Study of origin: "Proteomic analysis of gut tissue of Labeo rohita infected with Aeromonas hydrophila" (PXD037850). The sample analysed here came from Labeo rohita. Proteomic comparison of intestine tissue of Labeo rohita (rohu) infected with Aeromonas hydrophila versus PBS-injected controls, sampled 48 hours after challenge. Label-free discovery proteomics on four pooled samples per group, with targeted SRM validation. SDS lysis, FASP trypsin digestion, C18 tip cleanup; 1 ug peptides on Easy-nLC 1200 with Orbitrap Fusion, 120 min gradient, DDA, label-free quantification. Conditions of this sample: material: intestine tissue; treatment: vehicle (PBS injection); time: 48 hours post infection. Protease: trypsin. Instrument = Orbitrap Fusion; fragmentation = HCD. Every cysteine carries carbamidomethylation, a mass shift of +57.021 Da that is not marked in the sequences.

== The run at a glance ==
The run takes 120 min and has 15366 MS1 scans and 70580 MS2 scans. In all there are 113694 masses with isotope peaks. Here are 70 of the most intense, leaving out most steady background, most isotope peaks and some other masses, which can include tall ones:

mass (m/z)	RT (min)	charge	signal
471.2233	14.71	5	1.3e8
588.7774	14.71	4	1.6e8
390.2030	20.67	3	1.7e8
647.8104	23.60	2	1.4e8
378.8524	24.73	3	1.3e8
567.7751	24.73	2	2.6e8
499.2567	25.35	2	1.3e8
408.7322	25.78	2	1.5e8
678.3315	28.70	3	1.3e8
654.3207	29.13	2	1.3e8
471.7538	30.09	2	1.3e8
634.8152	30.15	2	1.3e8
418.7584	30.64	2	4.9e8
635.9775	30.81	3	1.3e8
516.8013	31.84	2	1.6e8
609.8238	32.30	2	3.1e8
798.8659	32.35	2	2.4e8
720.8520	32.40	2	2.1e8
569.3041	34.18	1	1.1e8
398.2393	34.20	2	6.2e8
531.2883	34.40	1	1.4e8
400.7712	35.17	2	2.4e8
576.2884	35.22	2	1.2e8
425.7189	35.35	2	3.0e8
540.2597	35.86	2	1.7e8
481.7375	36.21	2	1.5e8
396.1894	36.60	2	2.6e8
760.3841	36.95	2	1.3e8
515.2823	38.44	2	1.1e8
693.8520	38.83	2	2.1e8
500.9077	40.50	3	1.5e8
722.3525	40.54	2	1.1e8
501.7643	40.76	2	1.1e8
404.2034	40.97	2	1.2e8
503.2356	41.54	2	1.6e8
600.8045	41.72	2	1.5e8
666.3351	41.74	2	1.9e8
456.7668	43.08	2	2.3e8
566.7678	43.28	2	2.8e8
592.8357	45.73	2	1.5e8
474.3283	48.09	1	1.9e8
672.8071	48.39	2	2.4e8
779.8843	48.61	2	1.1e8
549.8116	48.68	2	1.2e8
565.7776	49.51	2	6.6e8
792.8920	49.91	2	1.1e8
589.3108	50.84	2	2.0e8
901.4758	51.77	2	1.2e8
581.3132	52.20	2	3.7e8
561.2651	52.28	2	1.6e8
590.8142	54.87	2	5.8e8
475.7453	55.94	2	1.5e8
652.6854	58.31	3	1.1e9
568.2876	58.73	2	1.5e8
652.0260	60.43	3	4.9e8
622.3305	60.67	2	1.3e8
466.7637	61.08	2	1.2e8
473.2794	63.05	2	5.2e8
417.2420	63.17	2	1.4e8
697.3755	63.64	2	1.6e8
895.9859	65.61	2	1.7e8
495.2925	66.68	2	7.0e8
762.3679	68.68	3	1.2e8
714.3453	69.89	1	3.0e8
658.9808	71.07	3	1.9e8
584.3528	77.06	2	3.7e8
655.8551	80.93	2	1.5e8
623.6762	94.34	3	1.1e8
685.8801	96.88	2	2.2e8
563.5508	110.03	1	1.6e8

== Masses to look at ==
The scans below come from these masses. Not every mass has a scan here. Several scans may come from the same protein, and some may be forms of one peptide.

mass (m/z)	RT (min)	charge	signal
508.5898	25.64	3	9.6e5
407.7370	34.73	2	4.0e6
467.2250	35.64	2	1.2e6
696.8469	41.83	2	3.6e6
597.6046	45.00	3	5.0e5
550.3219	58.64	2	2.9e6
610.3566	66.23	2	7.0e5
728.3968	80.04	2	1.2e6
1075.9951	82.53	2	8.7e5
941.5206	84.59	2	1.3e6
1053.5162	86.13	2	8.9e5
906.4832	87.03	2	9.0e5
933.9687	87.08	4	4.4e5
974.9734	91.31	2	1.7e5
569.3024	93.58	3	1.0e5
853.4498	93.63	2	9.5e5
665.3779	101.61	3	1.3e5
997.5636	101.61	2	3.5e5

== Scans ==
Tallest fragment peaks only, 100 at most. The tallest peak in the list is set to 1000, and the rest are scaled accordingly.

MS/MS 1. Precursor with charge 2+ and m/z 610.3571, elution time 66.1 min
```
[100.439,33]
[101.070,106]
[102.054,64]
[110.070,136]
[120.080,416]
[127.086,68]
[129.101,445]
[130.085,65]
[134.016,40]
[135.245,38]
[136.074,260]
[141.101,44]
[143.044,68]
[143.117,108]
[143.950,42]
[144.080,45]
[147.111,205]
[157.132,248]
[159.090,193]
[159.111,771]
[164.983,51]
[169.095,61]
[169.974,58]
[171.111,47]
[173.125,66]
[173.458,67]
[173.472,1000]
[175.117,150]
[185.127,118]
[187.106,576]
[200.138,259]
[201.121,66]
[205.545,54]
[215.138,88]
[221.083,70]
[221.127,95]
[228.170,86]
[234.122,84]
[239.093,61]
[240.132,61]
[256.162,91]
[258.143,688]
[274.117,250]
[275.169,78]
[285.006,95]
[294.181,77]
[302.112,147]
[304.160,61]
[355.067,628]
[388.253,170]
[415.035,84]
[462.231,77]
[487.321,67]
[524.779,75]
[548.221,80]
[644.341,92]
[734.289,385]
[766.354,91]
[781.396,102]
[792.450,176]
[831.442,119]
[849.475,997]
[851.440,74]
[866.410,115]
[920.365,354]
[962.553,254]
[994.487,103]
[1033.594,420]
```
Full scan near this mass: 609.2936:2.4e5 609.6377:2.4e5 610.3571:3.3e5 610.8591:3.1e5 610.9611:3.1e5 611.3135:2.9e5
Matched peaks: {"y(8)": 849.475, "a(2)": 159.111, "b(3)": 258.143, "b(2)": 187.106, "y(1)-H2O": 129.101, "y(10)": 1033.594, "Imm-F": 120.080, "y(9)": 962.553, "internal-AL-CO": 157.132, "y(1)": 147.111, "y(7)": 792.450, "y(3)": 388.253, "internal-AL": 185.127, "internal-VA-CO": 143.117, "Imm-Q": 101.070, "y(2)": 275.169, "y(4)": 487.321, "y(1)-NH3": 130.085, "b(3)-H2O": 240.132, "b(2)-H2O": 169.095, "internal-VA": 171.111}
Peptide call: SVALGGTFVLQK
Est. probability: 99%
Source protein: Ester hydrolase C11orf54-like protein (ROHU_023316, A0A498N1E7)

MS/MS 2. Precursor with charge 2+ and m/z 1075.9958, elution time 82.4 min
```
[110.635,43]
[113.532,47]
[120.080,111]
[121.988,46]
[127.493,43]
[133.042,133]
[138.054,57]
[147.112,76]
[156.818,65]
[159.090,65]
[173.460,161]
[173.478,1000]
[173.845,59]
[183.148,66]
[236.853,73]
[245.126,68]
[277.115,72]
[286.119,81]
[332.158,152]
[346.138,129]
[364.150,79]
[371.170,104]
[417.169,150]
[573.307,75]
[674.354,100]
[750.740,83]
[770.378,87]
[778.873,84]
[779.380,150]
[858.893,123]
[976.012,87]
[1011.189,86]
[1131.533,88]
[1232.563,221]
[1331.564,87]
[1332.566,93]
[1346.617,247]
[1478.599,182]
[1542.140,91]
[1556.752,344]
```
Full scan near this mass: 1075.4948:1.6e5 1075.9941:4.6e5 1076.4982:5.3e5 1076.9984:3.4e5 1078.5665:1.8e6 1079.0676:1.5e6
Matched peaks: {"y(13)": 1556.752, "y(11)": 1346.617, "b(4)-H2O": 417.169, "y(13)^2+ isotope": 779.380, "Imm-C(cam)": 133.042, "b(3)-H2O": 346.138, "y(14)^2+": 858.893, "Imm-F": 120.080, "internal-CPL": 371.170, "y(5)": 674.354, "y(9)": 1131.533, "y(13)^2+": 778.873, "b(3)": 364.150, "y(1)": 147.112, "b(2)": 277.115, "Imm-W": 159.090}
Peptide call: EFSACPLNTNEDVNNWLK
Est. probability: 90%
Source protein: Ester hydrolase C11orf54-like protein (ROHU_023316, A0A498N1E7)

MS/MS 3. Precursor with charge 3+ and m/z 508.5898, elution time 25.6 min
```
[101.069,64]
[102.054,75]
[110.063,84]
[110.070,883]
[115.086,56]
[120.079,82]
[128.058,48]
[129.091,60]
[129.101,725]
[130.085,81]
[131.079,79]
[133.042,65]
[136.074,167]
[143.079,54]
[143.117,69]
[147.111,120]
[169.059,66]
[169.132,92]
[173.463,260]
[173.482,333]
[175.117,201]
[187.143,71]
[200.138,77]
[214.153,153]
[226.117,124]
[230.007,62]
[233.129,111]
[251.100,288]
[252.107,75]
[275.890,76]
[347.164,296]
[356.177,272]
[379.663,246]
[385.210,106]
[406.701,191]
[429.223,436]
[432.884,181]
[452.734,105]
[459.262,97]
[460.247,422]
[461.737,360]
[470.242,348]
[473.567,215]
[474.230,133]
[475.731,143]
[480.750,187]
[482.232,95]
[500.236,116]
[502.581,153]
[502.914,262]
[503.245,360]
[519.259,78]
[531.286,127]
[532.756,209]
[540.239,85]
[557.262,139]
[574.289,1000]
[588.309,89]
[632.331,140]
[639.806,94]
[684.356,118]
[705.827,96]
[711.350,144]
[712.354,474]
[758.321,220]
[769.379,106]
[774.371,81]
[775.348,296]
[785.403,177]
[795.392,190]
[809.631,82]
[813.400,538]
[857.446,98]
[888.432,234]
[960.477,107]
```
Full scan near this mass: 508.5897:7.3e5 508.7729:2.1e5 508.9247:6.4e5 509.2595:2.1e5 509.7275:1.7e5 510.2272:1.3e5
Matched peaks: {"y(5)": 574.289, "Imm-H": 110.070, "b(7)": 813.400, "b(6)": 712.354, "y(4)": 460.247, "precursor-NH3^3+ isotope": 503.245, "y(3)": 347.164, "y(6)^2+": 356.177, "precursor-NH3^3+": 502.914, "b(9)^2+": 532.756, "y(7)^2+": 406.701, "b(7)-H2O": 795.392, "a(7)": 785.403, "precursor-H2O^3+": 502.581, "y(6)": 711.350, "b(8)^2+": 475.731, "y(5)-NH3": 557.262, "a(6)": 684.356, "b(3)": 385.210, "y(12)^2+": 705.827, "y(11)-NH3^2+": 639.806, "Imm-E": 102.054}
Peptide call: IDRPTETHNIGRD
Est. probability: 99%
Source protein: Ester hydrolase C11orf54-like protein (ROHU_023316, A0A498N1E7)

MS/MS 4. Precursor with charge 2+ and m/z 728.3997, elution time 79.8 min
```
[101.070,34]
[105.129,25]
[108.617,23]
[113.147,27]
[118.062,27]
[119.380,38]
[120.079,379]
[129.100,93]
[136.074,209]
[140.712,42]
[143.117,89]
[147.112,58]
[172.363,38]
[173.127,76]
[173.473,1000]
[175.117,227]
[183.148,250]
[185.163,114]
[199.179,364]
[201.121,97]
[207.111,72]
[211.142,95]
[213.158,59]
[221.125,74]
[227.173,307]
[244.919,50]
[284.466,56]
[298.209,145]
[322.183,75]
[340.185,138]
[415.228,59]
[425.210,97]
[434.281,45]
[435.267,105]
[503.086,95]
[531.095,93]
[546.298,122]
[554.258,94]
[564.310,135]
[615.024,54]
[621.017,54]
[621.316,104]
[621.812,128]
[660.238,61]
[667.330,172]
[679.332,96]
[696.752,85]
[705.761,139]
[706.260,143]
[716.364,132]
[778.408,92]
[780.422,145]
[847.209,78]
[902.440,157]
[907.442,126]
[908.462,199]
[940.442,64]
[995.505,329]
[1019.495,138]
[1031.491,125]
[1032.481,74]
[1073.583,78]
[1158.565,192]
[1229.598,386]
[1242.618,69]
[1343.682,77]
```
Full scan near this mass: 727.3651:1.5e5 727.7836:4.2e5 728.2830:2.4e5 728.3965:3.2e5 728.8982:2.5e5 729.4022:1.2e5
Matched peaks: {"y(10)": 1229.598, "a(2)": 199.179, "y(8)": 995.505, "b(2)": 227.173, "y(1)": 175.117, "Imm-Y": 136.074, "y(9)": 1158.565, "y(5)": 667.330, "y(6)": 780.422, "b(3)": 298.209, "y(3)": 425.210, "y(4)": 554.258, "Imm-Q": 101.070}
Peptide call: ILAYSQLLESYR
Est. probability: 99%
Source protein: 26S proteasome non-ATPase regulatory subunit 6 (ROHU_013079, A0A498LCJ0)

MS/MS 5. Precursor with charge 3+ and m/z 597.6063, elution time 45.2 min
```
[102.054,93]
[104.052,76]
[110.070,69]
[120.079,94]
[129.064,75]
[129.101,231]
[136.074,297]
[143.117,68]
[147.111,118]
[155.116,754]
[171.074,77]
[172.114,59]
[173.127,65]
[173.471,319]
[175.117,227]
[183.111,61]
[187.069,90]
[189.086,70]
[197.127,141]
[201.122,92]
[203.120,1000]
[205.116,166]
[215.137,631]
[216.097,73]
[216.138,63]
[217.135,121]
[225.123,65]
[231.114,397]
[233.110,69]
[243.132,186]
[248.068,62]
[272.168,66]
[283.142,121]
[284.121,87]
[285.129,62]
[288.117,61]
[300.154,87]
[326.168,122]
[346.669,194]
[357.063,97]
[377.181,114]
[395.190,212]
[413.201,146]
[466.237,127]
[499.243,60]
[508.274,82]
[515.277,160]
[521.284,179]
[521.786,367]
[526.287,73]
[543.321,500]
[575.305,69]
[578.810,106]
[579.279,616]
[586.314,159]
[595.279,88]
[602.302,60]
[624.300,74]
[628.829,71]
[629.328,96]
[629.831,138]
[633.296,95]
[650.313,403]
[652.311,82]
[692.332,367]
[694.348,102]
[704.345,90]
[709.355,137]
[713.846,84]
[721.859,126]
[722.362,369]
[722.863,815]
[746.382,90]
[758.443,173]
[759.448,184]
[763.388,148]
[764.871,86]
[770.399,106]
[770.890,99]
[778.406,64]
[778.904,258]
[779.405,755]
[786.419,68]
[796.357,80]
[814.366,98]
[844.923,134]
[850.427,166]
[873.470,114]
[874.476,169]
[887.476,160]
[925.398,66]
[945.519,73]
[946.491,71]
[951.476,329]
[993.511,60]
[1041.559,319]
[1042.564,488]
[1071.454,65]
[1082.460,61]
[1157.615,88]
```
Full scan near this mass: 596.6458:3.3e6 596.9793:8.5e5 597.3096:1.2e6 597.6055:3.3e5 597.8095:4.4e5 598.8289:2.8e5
Matched peaks: {"y(5)": 692.332, "Imm-Y": 136.074, "y(1)": 175.117, "y(5)^2+": 346.669, "y(3)": 466.237, "a(2)": 283.142, "y(13)^2+": 814.366, "Imm-F": 120.079, "Imm-E": 102.054, "y(4)": 595.279, "b(6)": 796.357, "b(7)": 925.398}
Peptide call: YFDRVDESSPEYQR
Est. probability: 90%
Source protein: Alpha-adducin (ROHU_022132, A0A498N6U6)
Likely co-fragmented peptide: EITSLAPSTM(ox)K, charge 2, m/z 597.31; its peaks: y(1) 147.111, b(2) 243.132, y(3) 395.190, y(5) 579.279, y(6) 650.313, y(8) 850.427, y(9) 951.476

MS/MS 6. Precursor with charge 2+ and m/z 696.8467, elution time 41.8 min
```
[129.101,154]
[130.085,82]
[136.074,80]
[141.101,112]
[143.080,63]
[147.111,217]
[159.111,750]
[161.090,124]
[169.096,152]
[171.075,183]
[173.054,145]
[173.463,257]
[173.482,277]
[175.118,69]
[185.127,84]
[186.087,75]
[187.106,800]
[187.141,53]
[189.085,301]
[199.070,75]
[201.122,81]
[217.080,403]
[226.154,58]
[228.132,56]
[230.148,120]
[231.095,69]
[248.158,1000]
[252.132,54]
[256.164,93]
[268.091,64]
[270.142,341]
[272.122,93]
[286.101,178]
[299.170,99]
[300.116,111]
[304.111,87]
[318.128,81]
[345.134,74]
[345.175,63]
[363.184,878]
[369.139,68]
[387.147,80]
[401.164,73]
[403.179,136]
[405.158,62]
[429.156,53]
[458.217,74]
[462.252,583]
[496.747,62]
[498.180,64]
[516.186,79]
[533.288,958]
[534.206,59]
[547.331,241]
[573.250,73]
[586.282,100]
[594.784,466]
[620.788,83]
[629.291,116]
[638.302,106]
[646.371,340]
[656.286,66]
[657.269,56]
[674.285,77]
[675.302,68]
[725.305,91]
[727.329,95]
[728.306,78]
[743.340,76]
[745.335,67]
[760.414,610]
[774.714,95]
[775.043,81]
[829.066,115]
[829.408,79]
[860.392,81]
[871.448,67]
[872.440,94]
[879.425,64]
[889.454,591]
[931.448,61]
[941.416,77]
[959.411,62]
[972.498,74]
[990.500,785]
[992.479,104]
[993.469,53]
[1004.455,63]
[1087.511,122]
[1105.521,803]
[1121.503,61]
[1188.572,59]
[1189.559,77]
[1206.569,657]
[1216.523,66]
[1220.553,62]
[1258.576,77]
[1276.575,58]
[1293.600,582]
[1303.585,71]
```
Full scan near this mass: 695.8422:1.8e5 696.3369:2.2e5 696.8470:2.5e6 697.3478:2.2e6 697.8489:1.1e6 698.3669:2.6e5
Matched peaks: {"y(2)": 248.158, "y(5)": 533.288, "y(3)": 363.184, "y(10)": 1105.521, "b(2)": 187.106, "y(9)": 990.500, "a(2)": 159.111, "y(11)": 1206.569, "y(7)": 760.414, "y(8)": 889.454, "y(4)": 462.252, "y(12)": 1293.600, "y(11)-H2O^2+": 594.784, "internal-TD": 217.080, "b(3)-H2O": 270.142, "y(6)": 646.371, "internal-ST": 189.085, "y(1)": 147.111, "internal-ST-H2O": 171.075, "internal-STD-H2O": 286.101, "y(1)-H2O": 129.101, "b(2)-H2O": 169.096, "b(4)": 403.179, "internal-ST-CO": 161.090, "y(10)-H2O": 1087.511, "y(2)-H2O": 230.148, "internal-TDT-H2O": 300.116, "y(12)-H2O^2+": 638.302, "internal-NLA": 299.170, "internal-STD": 304.111, "internal-LA": 185.127, "y(1)-NH3": 130.085, "internal-TDT": 318.128, "b(8)": 860.392, "internal-TD-H2O": 199.070, "y(9)-H2O": 972.498, "internal-TENL": 458.217, "internal-TE": 231.095, "y(8)-H2O": 871.448, "y(3)-H2O": 345.175, "internal-STDT": 405.158, "y(11)-H2O": 1188.572, "y(12)-NH3": 1276.575, "internal-NL": 228.132}
Peptide call: VSTDTENLAVDTK
Est. probability: 99%
Source protein: 4F2 cell-surface antigen heavy chain (H4Q32_001802, A0ABQ8MIZ4)

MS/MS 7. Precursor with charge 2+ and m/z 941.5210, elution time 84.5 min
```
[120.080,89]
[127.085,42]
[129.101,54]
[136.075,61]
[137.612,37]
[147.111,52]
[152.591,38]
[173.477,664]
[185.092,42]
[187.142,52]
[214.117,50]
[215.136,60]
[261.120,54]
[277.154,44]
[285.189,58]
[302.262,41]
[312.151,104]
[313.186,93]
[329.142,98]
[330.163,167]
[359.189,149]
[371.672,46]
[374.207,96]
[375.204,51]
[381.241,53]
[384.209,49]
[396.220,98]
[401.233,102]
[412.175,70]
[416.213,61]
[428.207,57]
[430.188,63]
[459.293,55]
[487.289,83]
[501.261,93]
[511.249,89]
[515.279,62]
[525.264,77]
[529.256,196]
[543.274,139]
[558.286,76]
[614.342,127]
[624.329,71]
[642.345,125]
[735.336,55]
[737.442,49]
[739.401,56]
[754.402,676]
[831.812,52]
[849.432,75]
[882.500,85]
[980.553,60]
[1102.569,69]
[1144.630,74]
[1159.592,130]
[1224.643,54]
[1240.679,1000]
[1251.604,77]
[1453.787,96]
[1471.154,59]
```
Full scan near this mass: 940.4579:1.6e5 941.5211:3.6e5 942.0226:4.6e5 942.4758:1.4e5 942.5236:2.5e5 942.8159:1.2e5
Matched peaks: {"y(11)": 1240.679, "y(7)": 754.402, "b(3)": 330.163, "y(3)": 359.189, "b(6)": 543.274, "a(7)": 614.342, "b(7)": 642.345, "b(3)-H2O": 312.151, "internal-PVAQ": 396.220, "internal-DVGG": 329.142, "internal-PYL": 374.207, "y(14)": 1453.787, "internal-VGGV": 313.186, "internal-PYLI": 487.289, "b(6)-H2O": 525.264, "y(5)": 558.286, "b(7)-H2O": 624.329, "internal-AQPD": 412.175, "a(6)": 515.279, "Imm-Y": 136.075, "b(2)": 215.136, "y(9)": 980.553, "b(8)": 739.401, "y(1)-H2O": 129.101, "internal-PY": 261.120, "a(2)": 187.142, "y(1)": 147.111, "internal-VGG": 214.117, "internal-YL": 277.154}
Peptide call: ITDVGGVPYLIPVAQPDK
Est. probability: 99%
Source protein: Ester hydrolase C11orf54-like protein (ROHU_023316, A0A498N1E7)

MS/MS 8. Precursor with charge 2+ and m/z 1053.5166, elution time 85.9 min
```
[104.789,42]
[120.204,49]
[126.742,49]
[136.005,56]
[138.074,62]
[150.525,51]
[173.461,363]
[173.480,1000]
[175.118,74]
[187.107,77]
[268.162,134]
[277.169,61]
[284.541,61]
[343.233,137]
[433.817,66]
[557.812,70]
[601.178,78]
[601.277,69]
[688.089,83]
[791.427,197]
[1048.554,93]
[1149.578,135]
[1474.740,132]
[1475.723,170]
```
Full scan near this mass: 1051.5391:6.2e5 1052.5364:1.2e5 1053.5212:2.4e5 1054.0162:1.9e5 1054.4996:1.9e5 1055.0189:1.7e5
Matched peaks: {"y(3)": 343.233, "y(10)": 1149.578, "b(3)-H2O": 268.162, "y(13)": 1474.740, "y(9)": 1048.554, "b(2)": 187.107}
Peptide call: VSVADCPDLTQEPFGFPVK
Est. probability: 90%
Source protein: Ester hydrolase C11orf54-like protein (ROHU_023316, A0A498N1E7)

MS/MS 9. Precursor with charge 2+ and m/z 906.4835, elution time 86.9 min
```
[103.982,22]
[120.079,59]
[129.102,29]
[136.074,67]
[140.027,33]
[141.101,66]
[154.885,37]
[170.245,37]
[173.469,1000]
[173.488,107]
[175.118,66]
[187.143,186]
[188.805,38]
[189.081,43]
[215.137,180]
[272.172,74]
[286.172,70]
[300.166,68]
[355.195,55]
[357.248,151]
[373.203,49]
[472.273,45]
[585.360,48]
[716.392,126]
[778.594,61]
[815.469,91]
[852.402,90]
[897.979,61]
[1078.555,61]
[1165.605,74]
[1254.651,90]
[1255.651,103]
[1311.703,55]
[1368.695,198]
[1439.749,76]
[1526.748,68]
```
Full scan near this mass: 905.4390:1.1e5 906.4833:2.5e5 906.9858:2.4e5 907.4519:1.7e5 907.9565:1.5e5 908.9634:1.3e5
Matched peaks: {"y(13)": 1368.695, "a(2)": 187.143, "b(2)": 215.137, "y(3)": 357.248, "y(6)": 716.392, "y(11) isotope": 1255.651, "y(7)": 815.469, "y(11)": 1254.651, "y(14)": 1439.749, "b(3)": 286.172, "y(15)": 1526.748, "precursor-NH3^2+": 897.979, "b(12)-H2O": 1078.555, "b(4)-H2O": 355.195, "y(12)": 1311.703, "b(4)": 373.203, "y(5)": 585.360, "y(4)": 472.273, "y(1)-H2O": 129.102}
Peptide call: TLASAGGPDNLVMLDPLK
Est. probability: 99%
Source protein: Alpha-adducin (ROHU_022132, A0A498N6U6)

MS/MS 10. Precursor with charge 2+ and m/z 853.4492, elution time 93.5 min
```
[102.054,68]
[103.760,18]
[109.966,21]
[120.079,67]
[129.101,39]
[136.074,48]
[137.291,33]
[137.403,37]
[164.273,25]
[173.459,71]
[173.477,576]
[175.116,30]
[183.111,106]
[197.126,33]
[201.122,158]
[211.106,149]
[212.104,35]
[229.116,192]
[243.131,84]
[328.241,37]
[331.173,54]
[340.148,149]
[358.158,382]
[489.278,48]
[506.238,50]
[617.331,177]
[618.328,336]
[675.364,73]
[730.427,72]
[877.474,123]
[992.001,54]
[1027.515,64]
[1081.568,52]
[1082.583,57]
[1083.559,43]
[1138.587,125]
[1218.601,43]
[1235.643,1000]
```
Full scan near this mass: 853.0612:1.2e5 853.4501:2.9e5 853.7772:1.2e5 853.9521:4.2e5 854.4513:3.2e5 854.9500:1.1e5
Matched peaks: {"y(13)": 1235.643, "b(3)": 358.158, "y(13)^2+": 618.328, "b(2)": 229.116, "y(7)": 617.331, "a(2)": 201.122, "b(2)-H2O": 211.106, "b(3)-H2O": 340.148, "y(12)": 1138.587, "y(9)": 877.474, "internal-EL": 243.131, "y(8)": 730.427, "a(1)": 102.054, "Imm-F": 120.079, "y(11)": 1081.568, "internal-PGGFF": 506.238, "y(5)": 489.278, "y(13)-NH3": 1218.601, "y(1)": 175.116}
Peptide call: EVELPGGFFLGAGAVSR
Est. probability: 99%
Source protein: Ester hydrolase C11orf54-like protein (ROHU_023316, A0A498N1E7)

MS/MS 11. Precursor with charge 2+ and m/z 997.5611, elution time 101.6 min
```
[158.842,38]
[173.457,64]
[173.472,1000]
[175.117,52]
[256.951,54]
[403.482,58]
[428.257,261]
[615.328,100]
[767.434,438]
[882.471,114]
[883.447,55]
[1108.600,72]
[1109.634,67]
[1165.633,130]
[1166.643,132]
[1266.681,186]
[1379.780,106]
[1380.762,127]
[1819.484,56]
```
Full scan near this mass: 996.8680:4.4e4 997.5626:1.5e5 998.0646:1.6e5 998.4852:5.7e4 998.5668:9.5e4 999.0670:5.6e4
Matched peaks: {"y(7)": 767.434, "y(4)": 428.257, "y(12)": 1266.681, "y(11) isotope": 1166.643, "y(11)": 1165.633, "y(13)": 1379.780, "b(6)": 615.328, "y(1)": 175.117}
Peptide call: SSVDLLLTGLLDPLEPGVR
Est. probability: 90%
Source protein: 4F2 cell-surface antigen heavy chain (H4Q32_001802, A0ABQ8MIZ4)

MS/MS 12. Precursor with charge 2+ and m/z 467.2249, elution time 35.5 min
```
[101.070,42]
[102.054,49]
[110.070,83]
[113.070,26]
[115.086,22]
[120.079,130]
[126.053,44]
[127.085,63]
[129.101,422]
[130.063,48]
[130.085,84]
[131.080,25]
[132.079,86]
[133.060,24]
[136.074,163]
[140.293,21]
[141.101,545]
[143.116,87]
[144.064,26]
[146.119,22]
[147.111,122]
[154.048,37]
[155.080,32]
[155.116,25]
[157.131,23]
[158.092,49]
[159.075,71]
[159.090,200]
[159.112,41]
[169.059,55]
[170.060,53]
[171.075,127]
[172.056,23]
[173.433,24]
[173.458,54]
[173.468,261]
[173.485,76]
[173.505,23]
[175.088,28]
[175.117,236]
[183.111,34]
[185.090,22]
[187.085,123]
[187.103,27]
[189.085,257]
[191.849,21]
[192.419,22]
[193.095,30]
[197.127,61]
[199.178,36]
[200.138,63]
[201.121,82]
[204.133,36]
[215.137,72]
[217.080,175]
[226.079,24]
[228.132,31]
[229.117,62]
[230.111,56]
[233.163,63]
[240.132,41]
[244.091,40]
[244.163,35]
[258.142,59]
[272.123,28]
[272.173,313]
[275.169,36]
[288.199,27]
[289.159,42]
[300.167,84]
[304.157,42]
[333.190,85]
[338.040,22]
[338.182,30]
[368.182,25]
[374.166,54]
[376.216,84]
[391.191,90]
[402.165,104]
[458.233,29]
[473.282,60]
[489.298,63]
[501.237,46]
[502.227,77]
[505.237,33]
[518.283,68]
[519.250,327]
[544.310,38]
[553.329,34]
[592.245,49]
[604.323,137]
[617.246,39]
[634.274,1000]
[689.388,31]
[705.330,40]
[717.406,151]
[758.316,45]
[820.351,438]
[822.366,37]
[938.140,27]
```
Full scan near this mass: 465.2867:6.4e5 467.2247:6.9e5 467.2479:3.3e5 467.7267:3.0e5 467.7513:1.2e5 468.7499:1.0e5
Matched peaks: {"y(5)": 634.274, "y(6)": 820.351, "y(4)": 519.250, "a(2)": 272.173, "y(1)": 175.117, "Imm-W": 159.090, "y(6)-NH3^2+": 402.165, "y(3)": 391.191, "b(2)": 300.167, "y(4)-NH3": 502.227, "y(3)-NH3": 374.166, "y(1)-NH3": 158.092, "Imm-E": 102.054, "y(4)-H2O": 501.237, "y(2)": 304.157, "Imm-Q": 101.070, "y(5)-NH3": 617.246}
Peptide call: LWDQSER
Est. probability: 99%
Source protein: 4F2 cell-surface antigen heavy chain (H4Q32_001802, A0ABQ8MIZ4)

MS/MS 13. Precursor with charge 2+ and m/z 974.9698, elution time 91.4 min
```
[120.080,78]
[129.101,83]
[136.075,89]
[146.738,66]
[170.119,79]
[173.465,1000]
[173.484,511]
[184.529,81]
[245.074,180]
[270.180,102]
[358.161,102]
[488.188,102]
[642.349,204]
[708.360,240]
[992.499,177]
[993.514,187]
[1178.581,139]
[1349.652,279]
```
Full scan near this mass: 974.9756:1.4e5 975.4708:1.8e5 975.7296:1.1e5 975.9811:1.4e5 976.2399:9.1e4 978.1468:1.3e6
Matched peaks: {"y(11)": 1349.652, "y(5)": 708.360, "y(8)": 992.499, "y(9)": 1178.581, "b(3)": 358.161, "Imm-Y": 136.075}
Peptide call: EIDELGNWNAVYQEIR
Est. probability: 90%
Source protein: Tyrosine-protein phosphatase non-receptor type (H4Q32_007243, A0ABQ8MGB1)

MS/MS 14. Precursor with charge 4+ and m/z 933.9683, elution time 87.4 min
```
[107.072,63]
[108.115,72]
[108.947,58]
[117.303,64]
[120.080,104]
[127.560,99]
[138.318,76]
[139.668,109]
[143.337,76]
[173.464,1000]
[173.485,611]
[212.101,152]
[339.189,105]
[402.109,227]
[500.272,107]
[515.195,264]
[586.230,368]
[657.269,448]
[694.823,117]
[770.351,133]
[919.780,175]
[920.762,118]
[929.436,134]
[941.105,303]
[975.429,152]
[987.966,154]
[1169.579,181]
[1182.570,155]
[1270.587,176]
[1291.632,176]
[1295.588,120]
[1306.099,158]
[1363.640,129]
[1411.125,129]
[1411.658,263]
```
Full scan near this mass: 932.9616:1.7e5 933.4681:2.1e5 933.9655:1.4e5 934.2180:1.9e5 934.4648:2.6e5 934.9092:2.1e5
Matched peaks: none
Peptide call: no reliable match

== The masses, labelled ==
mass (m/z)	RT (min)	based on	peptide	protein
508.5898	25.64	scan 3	IDRPTETHNIGRD	Ester hydrolase C11orf54-like protein (A0A498N1E7)
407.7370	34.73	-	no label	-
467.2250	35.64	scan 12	LWDQSER	4F2 cell-surface antigen heavy chain (A0ABQ8MIZ4)
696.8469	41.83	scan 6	VSTDTENLAVDTK	4F2 cell-surface antigen heavy chain (A0ABQ8MIZ4)
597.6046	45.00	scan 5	YFDRVDESSPEYQR	Alpha-adducin (A0A498N6U6)
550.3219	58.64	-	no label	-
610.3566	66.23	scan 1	SVALGGTFVLQK	Ester hydrolase C11orf54-like protein (A0A498N1E7)
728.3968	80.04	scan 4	ILAYSQLLESYR	26S proteasome non-ATPase regulatory subunit 6 (A0A498LCJ0)
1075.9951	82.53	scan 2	EFSACPLNTNEDVNNWLK	Ester hydrolase C11orf54-like protein (A0A498N1E7)
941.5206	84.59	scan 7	ITDVGGVPYLIPVAQPDK	Ester hydrolase C11orf54-like protein (A0A498N1E7)
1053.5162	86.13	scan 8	VSVADCPDLTQEPFGFPVK	Ester hydrolase C11orf54-like protein (A0A498N1E7)
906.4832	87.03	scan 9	TLASAGGPDNLVMLDPLK	Alpha-adducin (A0A498N6U6)
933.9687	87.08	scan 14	no label	-
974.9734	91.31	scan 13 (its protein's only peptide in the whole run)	EIDELGNWNAVYQEIR	Tyrosine-protein phosphatase non-receptor type (A0ABQ8MGB1) (rests on one peptide)
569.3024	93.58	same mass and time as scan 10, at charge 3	EVELPGGFFLGAGAVSR	Ester hydrolase C11orf54-like protein (A0A498N1E7)
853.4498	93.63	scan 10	EVELPGGFFLGAGAVSR	Ester hydrolase C11orf54-like protein (A0A498N1E7)
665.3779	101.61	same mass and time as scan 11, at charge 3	SSVDLLLTGLLDPLEPGVR	4F2 cell-surface antigen heavy chain (A0ABQ8MIZ4)
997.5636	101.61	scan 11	SSVDLLLTGLLDPLEPGVR	4F2 cell-surface antigen heavy chain (A0ABQ8MIZ4)

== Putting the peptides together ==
- Scans 1, 2, 3, 7, 8 and 10: 6 peptides of Ester hydrolase C11orf54-like protein (ROHU_023316, A0A498N1E7). These scans cover residues 17-35, 43-60, 70-86, 184-195, 206-223 and 287-299 of its 299 residues.
- Scans 5 and 9: 2 peptides of Alpha-adducin (ROHU_022132, A0A498N6U6). These scans cover residues 43-56 and 350-367 of its 850 residues.
- Scans 6, 11 and 12: 3 peptides of 4F2 cell-surface antigen heavy chain (H4Q32_001802, A0ABQ8MIZ4). These scans cover residues 189-207, 339-345 and 374-386 of its 876 residues.